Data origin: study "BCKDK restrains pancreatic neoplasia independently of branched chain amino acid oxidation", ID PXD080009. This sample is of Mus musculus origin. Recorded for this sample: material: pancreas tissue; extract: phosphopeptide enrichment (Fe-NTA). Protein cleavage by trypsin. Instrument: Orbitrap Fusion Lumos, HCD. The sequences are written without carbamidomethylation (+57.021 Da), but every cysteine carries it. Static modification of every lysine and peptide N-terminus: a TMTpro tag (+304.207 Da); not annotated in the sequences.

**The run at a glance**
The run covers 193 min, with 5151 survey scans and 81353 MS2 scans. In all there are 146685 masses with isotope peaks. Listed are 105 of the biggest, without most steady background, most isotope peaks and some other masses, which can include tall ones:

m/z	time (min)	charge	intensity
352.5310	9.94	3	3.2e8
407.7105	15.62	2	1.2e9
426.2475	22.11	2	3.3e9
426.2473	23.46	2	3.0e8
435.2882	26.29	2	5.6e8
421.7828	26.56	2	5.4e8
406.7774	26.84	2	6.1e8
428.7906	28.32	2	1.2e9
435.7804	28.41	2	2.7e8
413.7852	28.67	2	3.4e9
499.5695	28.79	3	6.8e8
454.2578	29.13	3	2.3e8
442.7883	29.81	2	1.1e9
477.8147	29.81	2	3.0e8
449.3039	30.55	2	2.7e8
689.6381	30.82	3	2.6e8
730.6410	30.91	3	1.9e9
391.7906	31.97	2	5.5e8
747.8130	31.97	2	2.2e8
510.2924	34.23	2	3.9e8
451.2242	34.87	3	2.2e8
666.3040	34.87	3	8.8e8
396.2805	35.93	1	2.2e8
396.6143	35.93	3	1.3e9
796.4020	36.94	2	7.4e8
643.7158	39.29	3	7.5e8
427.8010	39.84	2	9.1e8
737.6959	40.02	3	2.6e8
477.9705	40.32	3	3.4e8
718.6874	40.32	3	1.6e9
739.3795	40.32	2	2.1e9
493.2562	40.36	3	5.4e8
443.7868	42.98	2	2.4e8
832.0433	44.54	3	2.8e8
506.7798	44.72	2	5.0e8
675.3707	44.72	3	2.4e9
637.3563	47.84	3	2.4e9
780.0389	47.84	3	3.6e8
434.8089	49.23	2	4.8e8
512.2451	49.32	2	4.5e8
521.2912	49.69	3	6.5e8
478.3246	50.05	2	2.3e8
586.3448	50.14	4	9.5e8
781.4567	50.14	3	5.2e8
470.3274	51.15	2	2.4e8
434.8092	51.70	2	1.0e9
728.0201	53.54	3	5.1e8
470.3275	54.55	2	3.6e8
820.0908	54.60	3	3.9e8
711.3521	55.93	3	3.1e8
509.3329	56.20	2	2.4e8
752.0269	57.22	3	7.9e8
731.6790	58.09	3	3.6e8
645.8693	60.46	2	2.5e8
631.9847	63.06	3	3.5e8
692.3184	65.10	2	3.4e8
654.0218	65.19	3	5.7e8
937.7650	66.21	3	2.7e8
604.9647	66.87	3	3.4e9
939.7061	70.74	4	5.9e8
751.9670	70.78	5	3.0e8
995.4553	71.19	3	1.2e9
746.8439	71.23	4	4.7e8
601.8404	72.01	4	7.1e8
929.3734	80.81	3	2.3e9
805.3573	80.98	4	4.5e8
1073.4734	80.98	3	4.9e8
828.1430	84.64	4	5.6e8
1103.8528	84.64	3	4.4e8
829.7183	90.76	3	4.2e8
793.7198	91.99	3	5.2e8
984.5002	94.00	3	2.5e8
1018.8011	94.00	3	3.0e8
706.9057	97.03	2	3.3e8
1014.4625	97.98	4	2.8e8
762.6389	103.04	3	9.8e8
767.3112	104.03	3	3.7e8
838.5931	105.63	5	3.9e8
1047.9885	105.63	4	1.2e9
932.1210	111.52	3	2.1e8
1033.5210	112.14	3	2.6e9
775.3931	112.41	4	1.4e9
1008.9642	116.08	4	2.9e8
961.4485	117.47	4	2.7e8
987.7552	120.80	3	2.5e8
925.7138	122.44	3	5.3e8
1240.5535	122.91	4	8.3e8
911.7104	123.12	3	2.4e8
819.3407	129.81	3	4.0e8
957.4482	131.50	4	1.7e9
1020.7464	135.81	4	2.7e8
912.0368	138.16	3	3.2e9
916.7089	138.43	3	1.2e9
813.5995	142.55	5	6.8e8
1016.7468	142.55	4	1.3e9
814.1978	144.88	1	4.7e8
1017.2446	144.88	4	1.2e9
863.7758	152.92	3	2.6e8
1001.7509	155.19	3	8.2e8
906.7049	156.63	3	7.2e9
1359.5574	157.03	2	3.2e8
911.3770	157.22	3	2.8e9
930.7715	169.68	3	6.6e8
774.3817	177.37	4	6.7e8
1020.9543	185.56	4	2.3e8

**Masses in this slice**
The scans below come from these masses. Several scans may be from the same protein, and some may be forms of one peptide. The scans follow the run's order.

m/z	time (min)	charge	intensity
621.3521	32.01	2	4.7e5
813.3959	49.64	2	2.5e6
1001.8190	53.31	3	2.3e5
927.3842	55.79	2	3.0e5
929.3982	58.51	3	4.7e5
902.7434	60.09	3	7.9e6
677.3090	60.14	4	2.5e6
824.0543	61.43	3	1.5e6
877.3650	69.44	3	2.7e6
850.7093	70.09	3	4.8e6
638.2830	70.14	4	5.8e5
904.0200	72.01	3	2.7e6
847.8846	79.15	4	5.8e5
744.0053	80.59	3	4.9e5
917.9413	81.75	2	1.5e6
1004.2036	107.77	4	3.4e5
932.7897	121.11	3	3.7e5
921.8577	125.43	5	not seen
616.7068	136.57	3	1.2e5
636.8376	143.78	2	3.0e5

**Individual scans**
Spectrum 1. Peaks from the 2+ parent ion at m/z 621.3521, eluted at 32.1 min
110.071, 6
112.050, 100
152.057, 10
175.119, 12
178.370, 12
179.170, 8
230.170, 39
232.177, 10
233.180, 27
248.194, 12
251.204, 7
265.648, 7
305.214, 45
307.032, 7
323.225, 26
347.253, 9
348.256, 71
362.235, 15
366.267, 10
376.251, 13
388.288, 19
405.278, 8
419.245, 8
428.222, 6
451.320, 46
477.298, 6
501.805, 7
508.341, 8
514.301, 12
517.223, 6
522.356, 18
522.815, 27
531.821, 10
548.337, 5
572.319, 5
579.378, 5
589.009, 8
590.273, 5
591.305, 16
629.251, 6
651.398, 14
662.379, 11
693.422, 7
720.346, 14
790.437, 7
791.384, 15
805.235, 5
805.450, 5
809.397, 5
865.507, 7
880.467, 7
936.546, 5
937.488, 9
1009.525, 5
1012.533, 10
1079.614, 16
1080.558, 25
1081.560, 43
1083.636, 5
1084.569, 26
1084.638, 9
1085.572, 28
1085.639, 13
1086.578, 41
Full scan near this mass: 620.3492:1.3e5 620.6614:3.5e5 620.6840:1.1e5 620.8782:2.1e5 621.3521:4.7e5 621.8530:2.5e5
Peak labels:
305.214 intact tag
362.235 b1
451.320 y1
522.356 y2
591.305 b4
651.398 y3
720.346 b5
791.384 b6
880.467 y6
Candidate: GGGDEAK
Confidence: 90%
Other possibilities: nothing close
From: Na(+)/H(+) exchange regulatory cofactor NHE-RF1 (Nherf1, P70441)

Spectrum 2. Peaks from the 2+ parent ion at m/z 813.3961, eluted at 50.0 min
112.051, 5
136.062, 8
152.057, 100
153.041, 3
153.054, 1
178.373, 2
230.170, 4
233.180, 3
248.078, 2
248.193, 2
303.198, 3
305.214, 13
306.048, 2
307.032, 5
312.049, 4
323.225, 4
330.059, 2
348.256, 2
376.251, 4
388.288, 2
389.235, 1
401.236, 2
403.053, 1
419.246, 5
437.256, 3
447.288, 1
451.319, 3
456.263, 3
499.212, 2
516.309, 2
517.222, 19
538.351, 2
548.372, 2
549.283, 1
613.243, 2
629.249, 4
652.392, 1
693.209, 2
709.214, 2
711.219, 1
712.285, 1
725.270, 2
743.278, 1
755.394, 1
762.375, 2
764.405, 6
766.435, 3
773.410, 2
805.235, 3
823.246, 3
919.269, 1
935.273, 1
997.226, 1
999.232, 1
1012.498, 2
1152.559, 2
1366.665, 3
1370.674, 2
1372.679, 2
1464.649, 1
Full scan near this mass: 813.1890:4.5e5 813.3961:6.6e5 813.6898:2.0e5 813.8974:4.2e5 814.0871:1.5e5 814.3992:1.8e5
Peak labels:
305.214 intact tag
348.256 a1
376.251 b1
447.288 b2
451.319 y1
516.309 b3-98
538.351 y2
652.392 y3
762.375 b5-98
764.405 prec-98^2
766.435 y4
1012.498 y6
1152.559 y8-98
Candidate: AAS(ph)MDNNSK
Confidence: 90%
Other possibilities: nothing close
From: Forkhead box protein O1 (Foxo1, Q9R1E0)

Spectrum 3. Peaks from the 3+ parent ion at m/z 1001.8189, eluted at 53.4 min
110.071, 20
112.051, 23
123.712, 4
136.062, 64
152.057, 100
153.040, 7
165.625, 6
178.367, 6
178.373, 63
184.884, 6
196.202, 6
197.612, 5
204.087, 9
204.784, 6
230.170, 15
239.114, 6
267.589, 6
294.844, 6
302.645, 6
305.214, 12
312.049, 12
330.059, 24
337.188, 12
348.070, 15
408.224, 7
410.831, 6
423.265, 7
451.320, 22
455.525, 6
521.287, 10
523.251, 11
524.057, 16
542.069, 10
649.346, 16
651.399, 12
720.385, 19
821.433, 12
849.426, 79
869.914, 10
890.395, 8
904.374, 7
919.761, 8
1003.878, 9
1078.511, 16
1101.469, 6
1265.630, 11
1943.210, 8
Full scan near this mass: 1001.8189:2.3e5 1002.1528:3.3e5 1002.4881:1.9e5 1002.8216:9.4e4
Peak labels:
110.071 immonium H
305.214 intact tag
337.188 PPAA internal
408.224 PPAAA internal
451.320 y1
521.287 b2
523.251 PPAAAD internal
649.346 b3
651.399 y3
720.385 b4
821.433 a5
849.426 b5
869.914 b14^2
1265.630 y9
Candidate: SEQAEPPAAADTHEAGDQNEAEK
Confidence: 90%
Other possibilities: nothing close
From: Na(+)/H(+) exchange regulatory cofactor NHE-RF1 (Nherf1, P70441)

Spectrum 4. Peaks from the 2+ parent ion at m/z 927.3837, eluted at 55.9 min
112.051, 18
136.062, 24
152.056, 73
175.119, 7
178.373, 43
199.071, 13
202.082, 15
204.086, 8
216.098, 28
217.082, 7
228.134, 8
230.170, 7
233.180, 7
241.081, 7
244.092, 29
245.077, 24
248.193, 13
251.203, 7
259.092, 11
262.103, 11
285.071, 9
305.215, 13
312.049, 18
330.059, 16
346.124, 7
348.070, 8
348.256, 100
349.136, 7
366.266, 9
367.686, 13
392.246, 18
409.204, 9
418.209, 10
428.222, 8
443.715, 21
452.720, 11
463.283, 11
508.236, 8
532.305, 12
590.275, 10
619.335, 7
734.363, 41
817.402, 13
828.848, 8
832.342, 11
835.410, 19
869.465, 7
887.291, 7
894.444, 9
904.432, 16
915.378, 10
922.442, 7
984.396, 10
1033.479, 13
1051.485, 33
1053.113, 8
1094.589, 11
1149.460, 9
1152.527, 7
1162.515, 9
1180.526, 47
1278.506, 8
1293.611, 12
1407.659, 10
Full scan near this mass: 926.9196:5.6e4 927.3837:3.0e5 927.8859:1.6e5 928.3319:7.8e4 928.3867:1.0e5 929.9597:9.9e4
Peak labels:
244.092 y2-18
245.077 y2-17
262.103 y2
305.215 intact tag
346.124 SEE internal
349.136 y3
392.246 b1
463.283 b2
532.305 b3-98
619.335 b4-98
734.363 b5-98
832.342 b5
835.410 b6-98
915.378 b6-18
922.442 b7-98
1051.485 b8-98
1149.460 b8
1180.526 b9-98
1278.506 b9
1293.611 b10-98
1407.659 b11-98
Candidate: SAS(ph)SDTSEELNSQD
Confidence: 65%
Other possibilities: SASS(ph)DTSEELNSQD (30%)
From: Na(+)/H(+) exchange regulatory cofactor NHE-RF1 (Nherf1, P70441)

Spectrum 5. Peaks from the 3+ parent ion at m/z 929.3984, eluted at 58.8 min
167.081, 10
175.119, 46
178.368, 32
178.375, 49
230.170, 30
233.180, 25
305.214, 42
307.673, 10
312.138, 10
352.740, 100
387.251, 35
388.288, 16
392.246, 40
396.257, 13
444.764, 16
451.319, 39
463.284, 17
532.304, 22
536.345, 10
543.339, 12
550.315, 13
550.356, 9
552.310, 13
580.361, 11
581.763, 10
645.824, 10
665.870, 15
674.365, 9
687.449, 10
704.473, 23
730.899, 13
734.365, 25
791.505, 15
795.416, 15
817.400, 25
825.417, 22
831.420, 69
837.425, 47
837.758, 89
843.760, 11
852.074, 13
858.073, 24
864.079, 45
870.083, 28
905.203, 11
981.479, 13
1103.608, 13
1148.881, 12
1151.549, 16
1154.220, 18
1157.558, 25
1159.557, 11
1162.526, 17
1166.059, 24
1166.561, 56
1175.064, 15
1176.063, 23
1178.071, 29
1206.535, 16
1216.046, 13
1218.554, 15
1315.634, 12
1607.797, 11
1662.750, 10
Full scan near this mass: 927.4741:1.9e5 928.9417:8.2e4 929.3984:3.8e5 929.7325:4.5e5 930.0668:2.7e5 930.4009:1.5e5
Peak labels:
175.119 y1
305.214 intact tag
352.740 y3^2
387.251 y4-18^2
392.246 b1
396.257 y4^2
444.764 y5-18^2
463.284 b2
532.304 b3-18
550.315 b3
552.310 y7-98^2
665.870 y9-98^2
687.449 y3-17
704.473 y3
734.365 b5-98
791.505 y4
1103.608 y7-98
1315.634 y8
Candidate: SASS(ph)DTS(ph)EELNS(ph)QDSPKR
Confidence: 30%
Other possibilities: SASS(ph)DTS(ph)EELNSQDS(ph)PKR (20%); SASS(ph)DT(ph)SEELNS(ph)QDSPKR (15%); SASS(ph)DT(ph)SEELNSQDS(ph)PKR (10%)
From: Na(+)/H(+) exchange regulatory cofactor NHE-RF1 (Nherf1, P70441), if the peptide is right

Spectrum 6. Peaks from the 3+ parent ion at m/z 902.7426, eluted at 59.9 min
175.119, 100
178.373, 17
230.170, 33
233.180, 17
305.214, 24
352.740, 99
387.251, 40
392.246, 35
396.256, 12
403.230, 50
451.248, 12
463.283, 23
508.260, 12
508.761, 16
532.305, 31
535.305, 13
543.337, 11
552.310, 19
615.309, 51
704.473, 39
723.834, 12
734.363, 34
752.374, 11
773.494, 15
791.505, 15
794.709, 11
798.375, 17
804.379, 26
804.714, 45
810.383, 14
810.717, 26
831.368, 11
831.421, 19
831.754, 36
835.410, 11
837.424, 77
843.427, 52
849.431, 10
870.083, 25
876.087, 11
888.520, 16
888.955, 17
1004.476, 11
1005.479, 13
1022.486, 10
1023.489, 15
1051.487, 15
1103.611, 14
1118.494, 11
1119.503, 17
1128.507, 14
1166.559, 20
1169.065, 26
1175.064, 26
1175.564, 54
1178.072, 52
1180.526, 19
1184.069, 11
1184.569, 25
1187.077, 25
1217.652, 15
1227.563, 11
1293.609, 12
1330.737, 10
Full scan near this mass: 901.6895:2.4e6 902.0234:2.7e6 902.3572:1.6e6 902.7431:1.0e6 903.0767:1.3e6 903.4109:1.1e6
Peak labels:
175.119 y1
305.214 intact tag
352.740 y3^2
387.251 y4-98^2
392.246 b1
463.283 b2
532.305 b3-98
552.310 y7-98^2
704.473 y3
734.363 b5-98
773.494 y4-98
835.410 b6-98
870.083 prec-98^3
888.520 y5-98
888.955 y13-98^2
1051.487 b8-98
1103.611 y7-98
1180.526 b9-98
1184.569 y7-17
1217.652 y8-98
1293.609 b10-98
1330.737 y9-98
Candidate: SAS(ph)SDTSEELNSQDS(ph)PKR
Confidence: 60%
Other possibilities: SASS(ph)DTSEELNSQDS(ph)PKR (20%); SASSDT(ph)SEELNSQDS(ph)PKR (10%); SASSDTS(ph)EELNSQDS(ph)PKR (5%)
From: Na(+)/H(+) exchange regulatory cofactor NHE-RF1 (Nherf1, P70441)

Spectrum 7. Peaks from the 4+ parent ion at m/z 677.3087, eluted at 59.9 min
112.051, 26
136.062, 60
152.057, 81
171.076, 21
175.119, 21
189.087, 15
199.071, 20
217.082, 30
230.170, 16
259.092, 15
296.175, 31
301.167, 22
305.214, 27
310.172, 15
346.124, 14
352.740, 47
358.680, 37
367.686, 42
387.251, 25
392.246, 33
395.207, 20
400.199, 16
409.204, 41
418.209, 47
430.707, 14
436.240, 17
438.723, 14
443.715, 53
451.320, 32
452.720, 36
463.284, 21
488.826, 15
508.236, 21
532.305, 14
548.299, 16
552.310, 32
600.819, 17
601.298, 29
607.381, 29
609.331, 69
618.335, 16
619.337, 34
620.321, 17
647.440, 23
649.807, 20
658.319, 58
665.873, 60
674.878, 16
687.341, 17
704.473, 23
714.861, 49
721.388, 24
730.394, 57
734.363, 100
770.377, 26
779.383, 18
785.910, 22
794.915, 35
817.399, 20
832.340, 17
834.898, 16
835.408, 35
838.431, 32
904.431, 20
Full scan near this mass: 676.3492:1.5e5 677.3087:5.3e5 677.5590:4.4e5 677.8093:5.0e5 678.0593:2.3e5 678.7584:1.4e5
Peak labels:
171.076 TS-18 internal
175.119 y1
189.087 TS internal
199.071 DT-18 internal
217.082 DT internal
259.092 EE internal
305.214 intact tag
346.124 SEE internal
352.740 y3^2
387.251 y4-98^2
392.246 b1
436.240 y4^2
463.284 b2
532.305 b3-98
552.310 y7-98^2
601.298 y7^2
609.331 y8-98^2
619.337 b4-98
649.807 y8-17^2
658.319 y8^2
665.873 y9-98^2
704.473 y3
714.861 y9^2
730.394 y10-98^2
734.363 b5-98
770.377 y10-18^2
779.383 y10^2
794.915 y11-98^2
832.340 b5
834.898 y11-18^2
835.408 b6-98
838.431 y12-98^2
Candidate: SAS(ph)SDTSEELNSQDS(ph)PKR
Confidence: 75%
Other possibilities: SASS(ph)DTSEELNSQDS(ph)PKR (25%)
From: Na(+)/H(+) exchange regulatory cofactor NHE-RF1 (Nherf1, P70441)

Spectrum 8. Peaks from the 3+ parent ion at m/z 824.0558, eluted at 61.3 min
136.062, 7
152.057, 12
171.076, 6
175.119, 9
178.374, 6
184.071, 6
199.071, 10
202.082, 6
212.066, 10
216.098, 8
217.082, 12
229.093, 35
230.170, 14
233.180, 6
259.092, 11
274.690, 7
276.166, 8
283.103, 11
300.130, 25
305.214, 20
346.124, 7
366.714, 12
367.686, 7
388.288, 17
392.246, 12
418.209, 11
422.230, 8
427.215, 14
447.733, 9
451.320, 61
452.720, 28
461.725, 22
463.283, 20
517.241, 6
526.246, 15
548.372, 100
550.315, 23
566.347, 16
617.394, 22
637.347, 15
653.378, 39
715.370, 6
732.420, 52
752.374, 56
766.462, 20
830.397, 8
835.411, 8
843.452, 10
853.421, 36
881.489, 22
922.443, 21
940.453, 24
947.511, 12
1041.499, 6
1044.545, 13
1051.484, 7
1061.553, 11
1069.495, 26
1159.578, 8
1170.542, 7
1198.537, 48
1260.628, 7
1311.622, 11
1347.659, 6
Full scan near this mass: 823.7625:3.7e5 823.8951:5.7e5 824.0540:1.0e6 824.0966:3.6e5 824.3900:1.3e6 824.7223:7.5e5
Peak labels:
184.071 NS-18 internal
199.071 DT-18 internal
202.082 NS internal
216.098 SQ internal
217.082 DT internal
259.092 EE internal
274.690 y2^2
305.214 intact tag
346.124 SEE internal
366.714 y4-98^2
392.246 b1
451.320 y1
463.283 b2
548.372 y2
550.315 b3
617.394 y3-98
637.347 b4
715.370 y3
732.420 y4-98
752.374 b5
830.397 y4
835.411 b6-18
853.421 b6
922.443 b7-18
940.453 b7
947.511 y6-98
1041.499 a8
1051.484 b8-18
1061.553 y7-98
1069.495 b8
1170.542 a9
1198.537 b9
1311.622 b10
Candidate: SASSDTSEELNSQDS(ph)PK
Confidence: 99%
Other possibilities: nothing close
From: Na(+)/H(+) exchange regulatory cofactor NHE-RF1 (Nherf1, P70441)

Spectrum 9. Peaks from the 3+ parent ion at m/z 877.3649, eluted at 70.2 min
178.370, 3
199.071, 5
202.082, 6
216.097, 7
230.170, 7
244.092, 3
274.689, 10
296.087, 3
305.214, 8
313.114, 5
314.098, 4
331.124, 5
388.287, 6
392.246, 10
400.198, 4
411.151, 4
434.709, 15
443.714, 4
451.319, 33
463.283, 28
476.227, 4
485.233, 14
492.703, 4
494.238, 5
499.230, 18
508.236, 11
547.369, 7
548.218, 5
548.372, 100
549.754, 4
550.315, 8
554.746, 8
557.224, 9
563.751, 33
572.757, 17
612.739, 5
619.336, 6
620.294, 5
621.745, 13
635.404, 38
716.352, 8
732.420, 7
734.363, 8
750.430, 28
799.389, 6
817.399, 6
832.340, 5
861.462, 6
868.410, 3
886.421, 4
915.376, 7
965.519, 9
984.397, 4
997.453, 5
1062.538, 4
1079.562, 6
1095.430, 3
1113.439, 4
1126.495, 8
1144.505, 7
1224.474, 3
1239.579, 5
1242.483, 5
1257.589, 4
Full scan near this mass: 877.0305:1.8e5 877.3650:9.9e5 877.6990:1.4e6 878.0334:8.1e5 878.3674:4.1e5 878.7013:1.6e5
Relative to scan 8, this peptide measures about 159.93 Da heavier. Recurring here: that scan's b1, b2, b3, y1, y2 and y2^2.
Peak labels:
202.082 NS internal
216.097 SQ internal
244.092 QD internal
274.689 y2^2
305.214 intact tag
313.114 SQD-18 internal
331.124 SQD internal
392.246 b1
451.319 y1
463.283 b2
548.372 y2
550.315 b3
619.336 b4-98
635.404 y3
732.420 y4-18
734.363 b5-98
750.430 y4
832.340 b5
861.462 y5-17
915.376 b6-98
965.519 y6
1062.538 y7-17
1079.562 y7
Candidate: SASS(ph)DT(ph)S(ph)EELNSQDSPK
Confidence: 95%
Other possibilities: nothing close
From: Na(+)/H(+) exchange regulatory cofactor NHE-RF1 (Nherf1, P70441)

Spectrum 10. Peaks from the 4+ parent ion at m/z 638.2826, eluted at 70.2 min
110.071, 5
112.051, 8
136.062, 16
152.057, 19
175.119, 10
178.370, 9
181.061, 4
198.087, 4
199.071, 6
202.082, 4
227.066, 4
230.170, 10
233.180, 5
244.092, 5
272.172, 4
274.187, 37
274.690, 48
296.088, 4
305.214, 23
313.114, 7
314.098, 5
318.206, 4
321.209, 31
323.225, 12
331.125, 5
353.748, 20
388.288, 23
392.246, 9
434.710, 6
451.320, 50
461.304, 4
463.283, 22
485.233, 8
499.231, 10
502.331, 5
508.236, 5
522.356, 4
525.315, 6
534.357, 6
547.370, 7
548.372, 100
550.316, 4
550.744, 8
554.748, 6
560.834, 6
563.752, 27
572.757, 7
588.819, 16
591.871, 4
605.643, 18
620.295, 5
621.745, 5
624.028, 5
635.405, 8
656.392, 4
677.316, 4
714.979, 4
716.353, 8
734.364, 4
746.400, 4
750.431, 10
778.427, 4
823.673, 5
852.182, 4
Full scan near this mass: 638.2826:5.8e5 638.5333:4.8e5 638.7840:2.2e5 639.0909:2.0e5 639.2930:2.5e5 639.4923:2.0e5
Peak labels:
274.690 y2^2
305.214 intact tag
313.114 SQD-18 internal
318.206 y3^2
331.125 SQD internal
392.246 b1
451.320 y1
463.283 b2
548.372 y2
550.316 b3
635.405 y3
734.364 b5-98
750.431 y4
Candidate: SASS(ph)DTS(ph)EELNSQDSPK
Confidence: 40%
Other possibilities: SASS(ph)DT(ph)SEELNSQDSPK (20%); SASS(ph)DTSEELNS(ph)QDSPK (15%); SASSDT(ph)S(ph)EELNSQDSPK (10%)
From: Na(+)/H(+) exchange regulatory cofactor NHE-RF1 (Nherf1, P70441)

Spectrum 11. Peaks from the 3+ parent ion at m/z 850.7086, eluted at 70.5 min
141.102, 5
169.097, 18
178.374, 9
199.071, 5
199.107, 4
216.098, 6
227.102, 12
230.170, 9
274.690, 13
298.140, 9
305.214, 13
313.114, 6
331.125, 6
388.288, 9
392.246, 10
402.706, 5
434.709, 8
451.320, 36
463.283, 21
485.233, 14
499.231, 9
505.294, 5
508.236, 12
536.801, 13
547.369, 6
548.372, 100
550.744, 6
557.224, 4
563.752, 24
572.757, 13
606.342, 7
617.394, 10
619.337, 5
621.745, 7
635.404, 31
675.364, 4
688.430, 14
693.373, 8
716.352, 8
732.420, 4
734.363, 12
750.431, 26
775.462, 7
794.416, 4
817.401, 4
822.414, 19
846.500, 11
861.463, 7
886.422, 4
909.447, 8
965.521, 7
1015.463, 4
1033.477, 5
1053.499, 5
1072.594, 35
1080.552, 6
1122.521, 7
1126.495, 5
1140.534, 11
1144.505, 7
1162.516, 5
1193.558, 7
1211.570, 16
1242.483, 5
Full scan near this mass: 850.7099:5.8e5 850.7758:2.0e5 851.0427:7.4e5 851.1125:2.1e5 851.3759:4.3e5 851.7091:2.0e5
Peak labels:
274.690 y2^2
305.214 intact tag
313.114 SQD-18 internal
331.125 SQD internal
392.246 b1
451.320 y1
463.283 b2
548.372 y2
617.394 y3-18
619.337 b4-98
635.404 y3
732.420 y4-18
734.363 b5-98
750.431 y4
861.463 y5-17
965.521 y6
Candidate: SASS(ph)DTS(ph)EELNSQDSPK
Confidence: 40%
Other possibilities: SASS(ph)DT(ph)SEELNSQDSPK (20%); SAS(ph)SDTS(ph)EELNSQDSPK (15%); SAS(ph)SDT(ph)SEELNSQDSPK (10%)
From: Na(+)/H(+) exchange regulatory cofactor NHE-RF1 (Nherf1, P70441)

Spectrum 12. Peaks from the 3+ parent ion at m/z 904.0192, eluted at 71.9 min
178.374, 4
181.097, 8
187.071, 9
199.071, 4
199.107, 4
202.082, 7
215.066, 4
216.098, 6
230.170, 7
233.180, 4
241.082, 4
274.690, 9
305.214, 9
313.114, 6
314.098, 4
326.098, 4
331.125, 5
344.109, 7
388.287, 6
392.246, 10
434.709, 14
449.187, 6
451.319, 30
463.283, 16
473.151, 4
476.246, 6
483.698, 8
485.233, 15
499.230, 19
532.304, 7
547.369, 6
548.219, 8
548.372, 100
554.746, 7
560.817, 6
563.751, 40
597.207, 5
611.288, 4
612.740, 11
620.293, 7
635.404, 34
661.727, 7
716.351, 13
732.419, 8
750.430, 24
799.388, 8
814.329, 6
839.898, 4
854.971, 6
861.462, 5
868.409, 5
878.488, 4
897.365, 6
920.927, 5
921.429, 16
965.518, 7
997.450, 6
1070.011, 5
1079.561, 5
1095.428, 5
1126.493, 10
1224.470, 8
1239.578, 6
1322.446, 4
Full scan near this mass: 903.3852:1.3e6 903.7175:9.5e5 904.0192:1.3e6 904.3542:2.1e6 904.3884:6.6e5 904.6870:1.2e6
Against scan 9, this peptide measures about 79.96 Da heavier. Shared peaks include that scan's b2, y1, y2, y2^2, y3, y4, y6 and y7.
Peak labels:
202.082 NS internal
216.098 SQ internal
274.690 y2^2
305.214 intact tag
313.114 SQD-18 internal
331.125 SQD internal
392.246 b1
451.319 y1
463.283 b2
532.304 b3-98
548.372 y2
635.404 y3
732.419 y4-18
750.430 y4
814.329 b5-98
861.462 y5-17
878.488 y5
965.518 y6
1079.561 y7
Candidate: SAS(ph)S(ph)DT(ph)S(ph)EELNSQDSPK
Confidence: 98%
Other possibilities: nothing close
From: Na(+)/H(+) exchange regulatory cofactor NHE-RF1 (Nherf1, P70441)

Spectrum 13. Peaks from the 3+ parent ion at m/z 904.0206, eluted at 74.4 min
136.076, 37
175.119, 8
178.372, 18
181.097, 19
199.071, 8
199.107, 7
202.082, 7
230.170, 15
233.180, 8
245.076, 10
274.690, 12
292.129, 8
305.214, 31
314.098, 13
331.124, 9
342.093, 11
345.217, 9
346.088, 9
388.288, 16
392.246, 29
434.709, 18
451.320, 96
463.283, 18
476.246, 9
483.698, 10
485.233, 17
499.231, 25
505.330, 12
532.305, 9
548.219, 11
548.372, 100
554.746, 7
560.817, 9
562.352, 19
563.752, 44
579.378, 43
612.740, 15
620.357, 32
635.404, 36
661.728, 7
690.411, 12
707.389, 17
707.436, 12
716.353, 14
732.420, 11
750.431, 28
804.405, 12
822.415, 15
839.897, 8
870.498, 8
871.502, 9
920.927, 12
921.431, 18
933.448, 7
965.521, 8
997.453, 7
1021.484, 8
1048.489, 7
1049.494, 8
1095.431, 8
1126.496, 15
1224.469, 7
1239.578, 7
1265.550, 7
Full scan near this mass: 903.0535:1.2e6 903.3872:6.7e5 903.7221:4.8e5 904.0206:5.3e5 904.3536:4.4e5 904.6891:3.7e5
Same precursor as scan 12, but 2 min later. The peaks in common include scan 12's b1, b2, y1, y2, y2^2, y3, y4 and y6.
Peak labels:
274.690 y2^2
305.214 intact tag
331.124 SQD internal
392.246 b1
451.320 y1
463.283 b2
532.305 b3-98
548.372 y2
635.404 y3
732.420 y4-18
750.431 y4
965.521 y6
Candidate: SAS(ph)S(ph)DT(ph)S(ph)EELNSQDSPK
Confidence: 90%
Other possibilities: nothing close
From: Na(+)/H(+) exchange regulatory cofactor NHE-RF1 (Nherf1, P70441)

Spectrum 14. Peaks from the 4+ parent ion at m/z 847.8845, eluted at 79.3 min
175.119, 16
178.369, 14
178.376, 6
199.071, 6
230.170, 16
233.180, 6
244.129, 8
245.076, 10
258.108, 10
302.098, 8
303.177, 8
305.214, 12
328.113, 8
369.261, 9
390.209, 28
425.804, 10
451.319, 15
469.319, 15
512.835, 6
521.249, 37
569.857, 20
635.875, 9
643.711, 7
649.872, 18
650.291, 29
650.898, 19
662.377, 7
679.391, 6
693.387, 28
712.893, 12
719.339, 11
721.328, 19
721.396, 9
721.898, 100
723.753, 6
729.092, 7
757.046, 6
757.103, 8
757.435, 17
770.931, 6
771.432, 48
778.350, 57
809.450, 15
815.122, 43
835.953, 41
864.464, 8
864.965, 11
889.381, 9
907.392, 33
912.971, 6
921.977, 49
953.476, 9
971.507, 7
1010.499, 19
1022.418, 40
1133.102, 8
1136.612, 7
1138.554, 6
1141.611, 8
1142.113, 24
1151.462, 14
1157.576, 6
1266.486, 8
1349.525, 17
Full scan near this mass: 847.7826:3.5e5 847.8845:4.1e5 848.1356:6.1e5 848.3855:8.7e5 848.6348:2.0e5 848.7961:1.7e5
Peak labels:
175.119 y1
244.129 SGV internal
245.076 DE internal
258.108 EGA internal
302.098 EGD internal
303.177 y2
305.214 intact tag
369.261 b1^2
390.209 y3
425.804 b2^2
469.319 b3^2
512.835 b4^2
521.249 y4
569.857 b5^2
649.872 b6^2
650.291 y5
693.387 b7^2
712.893 b8-18^2
721.328 y6
721.898 b8^2
771.432 b9^2
778.350 y7
835.953 b10^2
864.464 b11^2
864.965 b11^2 M+1
889.381 y8-18
907.392 y8
912.971 b12-18^2
921.977 b12^2
971.507 b13^2
1022.418 y9
1151.462 y10
1266.486 y11
1349.525 y12-98
Candidate: KLSSNCSGVEGDVT(ph)DEDEGAEMSQR
Confidence: 99%
Other possibilities: nothing close
From: Inactive phospholipase C-like protein 2 (Plcl2, Q8K394)

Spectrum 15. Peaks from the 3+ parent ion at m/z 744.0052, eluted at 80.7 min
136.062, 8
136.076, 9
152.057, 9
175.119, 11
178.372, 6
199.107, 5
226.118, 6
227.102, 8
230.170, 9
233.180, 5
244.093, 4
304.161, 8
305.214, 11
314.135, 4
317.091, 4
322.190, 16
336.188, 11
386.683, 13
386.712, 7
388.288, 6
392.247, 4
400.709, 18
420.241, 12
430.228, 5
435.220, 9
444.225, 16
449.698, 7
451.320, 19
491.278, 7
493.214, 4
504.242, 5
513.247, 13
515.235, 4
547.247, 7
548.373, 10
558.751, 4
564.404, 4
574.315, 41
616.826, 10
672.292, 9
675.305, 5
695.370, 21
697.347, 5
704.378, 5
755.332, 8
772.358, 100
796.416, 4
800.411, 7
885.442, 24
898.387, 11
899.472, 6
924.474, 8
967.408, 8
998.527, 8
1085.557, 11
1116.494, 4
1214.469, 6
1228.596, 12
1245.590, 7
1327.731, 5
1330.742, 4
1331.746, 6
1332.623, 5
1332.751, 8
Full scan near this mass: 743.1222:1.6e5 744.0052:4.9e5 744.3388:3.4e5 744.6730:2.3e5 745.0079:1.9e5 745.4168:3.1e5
Peak labels:
175.119 y1
199.107 PE-28 internal
226.118 PQ internal
227.102 PE internal
244.093 NE internal
304.161 y2
305.214 intact tag
314.135 PES internal
386.683 y6^2
392.247 a1
420.241 b1
491.278 b2
547.247 y4
574.315 b3-98
672.292 b3
675.305 y5
755.332 y6-17
772.358 y6
800.411 b5-98
885.442 y7
898.387 b5
967.408 b6-18
998.527 y8
1085.557 y9
1214.469 b8-18
1245.590 y10
1332.623 y11
Candidate: DAT(ph)PESCSLLPQNEER
Confidence: 99%
Other possibilities: nothing close
From: Nuclear autoantigen Sp-100 (Sp100, O35892)

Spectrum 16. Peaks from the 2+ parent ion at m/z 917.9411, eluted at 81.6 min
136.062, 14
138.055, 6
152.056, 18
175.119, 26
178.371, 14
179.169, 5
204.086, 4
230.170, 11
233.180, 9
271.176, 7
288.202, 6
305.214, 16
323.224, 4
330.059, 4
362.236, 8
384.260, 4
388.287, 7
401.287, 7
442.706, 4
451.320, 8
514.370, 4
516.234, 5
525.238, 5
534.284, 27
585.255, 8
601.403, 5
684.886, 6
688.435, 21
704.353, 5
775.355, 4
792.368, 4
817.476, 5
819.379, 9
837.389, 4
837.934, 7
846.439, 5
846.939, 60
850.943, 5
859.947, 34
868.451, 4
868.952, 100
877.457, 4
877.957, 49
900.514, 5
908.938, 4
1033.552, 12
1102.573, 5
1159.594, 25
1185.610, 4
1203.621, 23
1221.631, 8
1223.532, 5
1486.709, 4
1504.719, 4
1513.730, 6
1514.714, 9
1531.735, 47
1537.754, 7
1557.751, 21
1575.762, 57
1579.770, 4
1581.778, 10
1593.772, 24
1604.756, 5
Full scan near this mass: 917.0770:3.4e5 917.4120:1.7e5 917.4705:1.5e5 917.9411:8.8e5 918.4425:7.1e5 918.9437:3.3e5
Peak labels:
175.119 y1
271.176 y2-17
288.202 y2
305.214 intact tag
362.236 b1
384.260 y3-17
401.287 y3
514.370 y4
534.284 b3
601.403 y5
688.435 y6
704.353 b5-18
817.476 y7
819.379 b6-18
837.389 b6
868.952 prec-98^2
900.514 y8-98
908.938 prec-18^2
1102.573 y10-98
1203.621 y11-98
1223.532 b10-98
Candidate: GGDTSDT(ph)ESSIIIR
Confidence: 60%
Other possibilities: GGDTS(ph)DTESSIIIR (35%)
From: Nuclear autoantigen Sp-100 (Sp100, O35892)

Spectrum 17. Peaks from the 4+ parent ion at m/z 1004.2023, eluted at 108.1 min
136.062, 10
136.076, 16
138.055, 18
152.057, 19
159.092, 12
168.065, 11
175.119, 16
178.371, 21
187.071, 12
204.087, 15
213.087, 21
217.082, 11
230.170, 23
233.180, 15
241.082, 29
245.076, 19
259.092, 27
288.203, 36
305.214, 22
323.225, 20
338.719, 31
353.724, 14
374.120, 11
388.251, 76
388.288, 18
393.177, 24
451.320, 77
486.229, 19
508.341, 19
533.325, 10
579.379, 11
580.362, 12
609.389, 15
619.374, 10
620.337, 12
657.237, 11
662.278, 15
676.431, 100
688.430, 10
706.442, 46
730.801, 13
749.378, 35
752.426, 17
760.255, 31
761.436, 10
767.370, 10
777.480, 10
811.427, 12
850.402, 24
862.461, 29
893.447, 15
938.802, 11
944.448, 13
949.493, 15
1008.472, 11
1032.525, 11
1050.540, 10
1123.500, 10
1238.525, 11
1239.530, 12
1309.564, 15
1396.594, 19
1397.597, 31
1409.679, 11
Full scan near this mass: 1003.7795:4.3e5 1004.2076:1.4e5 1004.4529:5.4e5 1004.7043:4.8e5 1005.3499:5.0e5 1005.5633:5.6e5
Peak labels:
159.092 immonium W
305.214 intact tag
338.719 y3^2
451.320 y1
579.379 y2
620.337 b2
657.237 PEEGED internal
676.431 y3
749.378 b3
862.461 b4
949.493 b5
1032.525 b6-18
1050.540 b6
1409.679 b10
Candidate: WEELSTSGSQPDAPPDT(ph)PGDPEEGEDTEPQK
Confidence: 55%
Other possibilities: WEELSTSGSQPDAPPDTPGDPEEGEDT(ph)EPQK (20%); WEELSTS(ph)GSQPDAPPDTPGDPEEGEDTEPQK (5%); WEELSTSGS(ph)QPDAPPDTPGDPEEGEDTEPQK (5%)
From: Bifunctional polynucleotide phosphatase/kinase (Pnkp, Q9JLV6)

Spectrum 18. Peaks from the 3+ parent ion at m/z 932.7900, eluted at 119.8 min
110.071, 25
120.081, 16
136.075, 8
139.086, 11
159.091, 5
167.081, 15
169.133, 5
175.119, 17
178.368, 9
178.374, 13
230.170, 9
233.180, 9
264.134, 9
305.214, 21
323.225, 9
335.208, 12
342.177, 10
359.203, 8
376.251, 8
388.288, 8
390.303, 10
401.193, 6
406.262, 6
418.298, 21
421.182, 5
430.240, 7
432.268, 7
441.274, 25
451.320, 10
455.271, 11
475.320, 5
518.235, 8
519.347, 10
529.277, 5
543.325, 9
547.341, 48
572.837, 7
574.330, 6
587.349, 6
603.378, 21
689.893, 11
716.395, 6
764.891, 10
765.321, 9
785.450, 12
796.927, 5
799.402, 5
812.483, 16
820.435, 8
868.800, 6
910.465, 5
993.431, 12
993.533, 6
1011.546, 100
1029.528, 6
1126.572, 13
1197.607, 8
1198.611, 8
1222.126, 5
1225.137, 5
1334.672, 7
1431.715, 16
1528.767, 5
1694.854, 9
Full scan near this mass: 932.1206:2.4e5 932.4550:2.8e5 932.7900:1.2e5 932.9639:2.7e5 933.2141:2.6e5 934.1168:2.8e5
Peak labels: none made
Candidate: no peptide assigned

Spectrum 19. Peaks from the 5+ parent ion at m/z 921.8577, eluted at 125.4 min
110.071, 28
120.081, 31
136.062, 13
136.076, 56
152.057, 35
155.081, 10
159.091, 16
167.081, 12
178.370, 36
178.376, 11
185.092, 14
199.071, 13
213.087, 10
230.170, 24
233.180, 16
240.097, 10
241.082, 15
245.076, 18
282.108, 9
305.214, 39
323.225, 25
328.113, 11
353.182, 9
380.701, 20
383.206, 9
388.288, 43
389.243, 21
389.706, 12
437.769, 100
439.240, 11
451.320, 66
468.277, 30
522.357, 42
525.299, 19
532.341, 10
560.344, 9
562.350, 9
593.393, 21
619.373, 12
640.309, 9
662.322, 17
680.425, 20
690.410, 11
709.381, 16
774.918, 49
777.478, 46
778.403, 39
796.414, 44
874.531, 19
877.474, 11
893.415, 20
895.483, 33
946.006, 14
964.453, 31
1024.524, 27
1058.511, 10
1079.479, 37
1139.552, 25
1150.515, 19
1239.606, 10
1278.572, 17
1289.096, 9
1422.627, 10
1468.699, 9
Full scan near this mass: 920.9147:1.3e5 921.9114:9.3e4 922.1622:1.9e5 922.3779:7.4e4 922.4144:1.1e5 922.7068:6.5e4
Peak labels:
110.071 immonium H
136.076 immonium Y
305.214 intact tag
353.182 PPSA internal
389.243 y5^2
437.769 y6^2
451.320 y1
522.357 y2
593.393 y3
680.425 y4
774.918 b13-98^2
777.478 y5
874.531 y6
1239.606 b21-98^2
Candidate: TSSNAS(ph)TISGRLSPIMTEQDDLGDGDVHSLVYPPSAAK
Confidence: 15%
Other possibilities: TS(ph)SNASTISGRLSPIMTEQDDLGDGDVHSLVYPPSAAK (10%); T(ph)SSNASTISGRLSPIMTEQDDLGDGDVHSLVYPPSAAK (10%); TSS(ph)NASTISGRLSPIMTEQDDLGDGDVHSLVYPPSAAK (10%)
From: Forkhead box protein O1 (Foxo1, Q9R1E0), if the peptide is right

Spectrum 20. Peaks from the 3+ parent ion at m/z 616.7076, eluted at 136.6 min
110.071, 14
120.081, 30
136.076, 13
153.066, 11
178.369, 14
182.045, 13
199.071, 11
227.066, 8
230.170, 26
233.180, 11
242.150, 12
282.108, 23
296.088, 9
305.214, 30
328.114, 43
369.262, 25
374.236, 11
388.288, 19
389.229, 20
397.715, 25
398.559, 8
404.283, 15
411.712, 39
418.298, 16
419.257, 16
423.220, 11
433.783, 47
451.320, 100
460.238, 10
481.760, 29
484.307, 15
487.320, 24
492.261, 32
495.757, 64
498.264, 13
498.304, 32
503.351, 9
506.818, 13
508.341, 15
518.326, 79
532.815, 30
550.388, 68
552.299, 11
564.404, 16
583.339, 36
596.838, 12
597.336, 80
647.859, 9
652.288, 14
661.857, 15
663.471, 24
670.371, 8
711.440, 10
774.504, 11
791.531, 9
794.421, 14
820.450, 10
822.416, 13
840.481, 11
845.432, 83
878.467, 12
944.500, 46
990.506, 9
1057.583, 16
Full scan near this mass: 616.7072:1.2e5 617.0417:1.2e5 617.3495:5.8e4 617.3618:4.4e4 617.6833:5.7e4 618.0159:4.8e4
Peak labels:
305.214 intact tag
328.114 PDD internal
419.257 b1
451.320 y1
518.326 b2
550.388 y2
663.471 y3
774.504 y4-17
791.531 y4
845.432 b5
944.500 b6
1057.583 b7
Candidate: NVPDDVLQLVK
Confidence: 99%
Other possibilities: nothing close
From: Dipeptidase 1 (Dpep1, P31428)

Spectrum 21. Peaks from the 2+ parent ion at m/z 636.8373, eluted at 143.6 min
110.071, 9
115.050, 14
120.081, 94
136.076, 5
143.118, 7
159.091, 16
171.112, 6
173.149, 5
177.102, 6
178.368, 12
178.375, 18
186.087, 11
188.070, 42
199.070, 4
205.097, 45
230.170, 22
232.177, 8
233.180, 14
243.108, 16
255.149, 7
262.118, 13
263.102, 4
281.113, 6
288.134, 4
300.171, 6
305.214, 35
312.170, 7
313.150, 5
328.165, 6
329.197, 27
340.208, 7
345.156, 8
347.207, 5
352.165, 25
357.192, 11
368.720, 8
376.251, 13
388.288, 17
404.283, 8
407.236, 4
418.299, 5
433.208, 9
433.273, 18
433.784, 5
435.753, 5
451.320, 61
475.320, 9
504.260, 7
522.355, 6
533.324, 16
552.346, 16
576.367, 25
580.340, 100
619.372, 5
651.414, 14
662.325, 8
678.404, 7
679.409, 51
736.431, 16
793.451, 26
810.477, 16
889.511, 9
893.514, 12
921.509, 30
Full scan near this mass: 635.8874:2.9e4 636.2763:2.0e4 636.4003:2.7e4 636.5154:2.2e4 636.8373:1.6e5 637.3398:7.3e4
Peak labels:
115.050 GG internal
120.081 immonium F
159.091 immonium W
186.087 GQ internal
205.097 y1
243.108 GGQ internal
305.214 intact tag
352.165 y2
376.251 b1
433.273 b2
552.346 a3
580.340 b3
651.414 a4
679.409 b4
736.431 b5
793.451 b6
893.514 a7
921.509 b7
Candidate: AGFVGGQFW
Confidence: 99%
Other possibilities: nothing close
From: Dipeptidase 1 (Dpep1, P31428)

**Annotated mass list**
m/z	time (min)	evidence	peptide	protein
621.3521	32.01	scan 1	GGGDEAK	Nherf1
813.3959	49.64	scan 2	AAS(ph)MDNNSK	Foxo1
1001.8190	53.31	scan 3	SEQAEPPAAADTHEAGDQNEAEK	Nherf1
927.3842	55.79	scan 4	SAS(ph)SDTSEELNSQD (site uncertain)	Nherf1
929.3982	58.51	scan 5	SASS(ph)DTS(ph)EELNS(ph)QDSPKR (only a guess)	Nherf1, if the peptide is right
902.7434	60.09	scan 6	SAS(ph)SDTSEELNSQDS(ph)PKR (site uncertain)	Nherf1
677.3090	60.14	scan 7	SAS(ph)SDTSEELNSQDS(ph)PKR (site uncertain)	Nherf1
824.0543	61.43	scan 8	SASSDTSEELNSQDS(ph)PK	Nherf1
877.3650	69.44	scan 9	SASS(ph)DT(ph)S(ph)EELNSQDSPK	Nherf1
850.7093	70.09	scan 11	SASS(ph)DTS(ph)EELNSQDSPK (site uncertain)	Nherf1
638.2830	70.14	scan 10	SASS(ph)DTS(ph)EELNSQDSPK (site uncertain)	Nherf1
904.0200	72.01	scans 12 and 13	SAS(ph)S(ph)DT(ph)S(ph)EELNSQDSPK	Nherf1
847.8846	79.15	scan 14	KLSSNCSGVEGDVT(ph)DEDEGAEMSQR	Plcl2
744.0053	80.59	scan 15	DAT(ph)PESCSLLPQNEER	Sp100
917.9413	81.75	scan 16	GGDTSDT(ph)ESSIIIR (site uncertain)	Sp100
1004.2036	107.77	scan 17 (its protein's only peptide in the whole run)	WEELSTSGSQPDAPPDT(ph)PGDPEEGEDTEPQK (site uncertain)	Pnkp (rests on one peptide)
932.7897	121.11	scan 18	no label	-
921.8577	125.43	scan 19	TSSNAS(ph)TISGRLSPIMTEQDDLGDGDVHSLVYPPSAAK (only a guess)	Foxo1, if the peptide is right
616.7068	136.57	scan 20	NVPDDVLQLVK	Dpep1
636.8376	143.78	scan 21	AGFVGGQFW	Dpep1

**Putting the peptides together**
- Scans 1, 3, 4, 6, 7, 8, 9, 10, 11, 12 and 13: 5 peptides of Na(+)/H(+) exchange regulatory cofactor NHE-RF1 (Nherf1, P70441). These scans cover residues 117-139, 216-222 and 283-300 of its 355 residues. Scan 5 may belong here too.
- Scans 15 and 16: 2 peptides of Nuclear autoantigen Sp-100 (Sp100, O35892). These scans cover residues 207-222 and 310-323 of its 482 residues.
- Scans 20 and 21: 2 peptides of Dipeptidase 1 (Dpep1, P31428). These scans cover residues 73-81 and 247-257 of its 410 residues.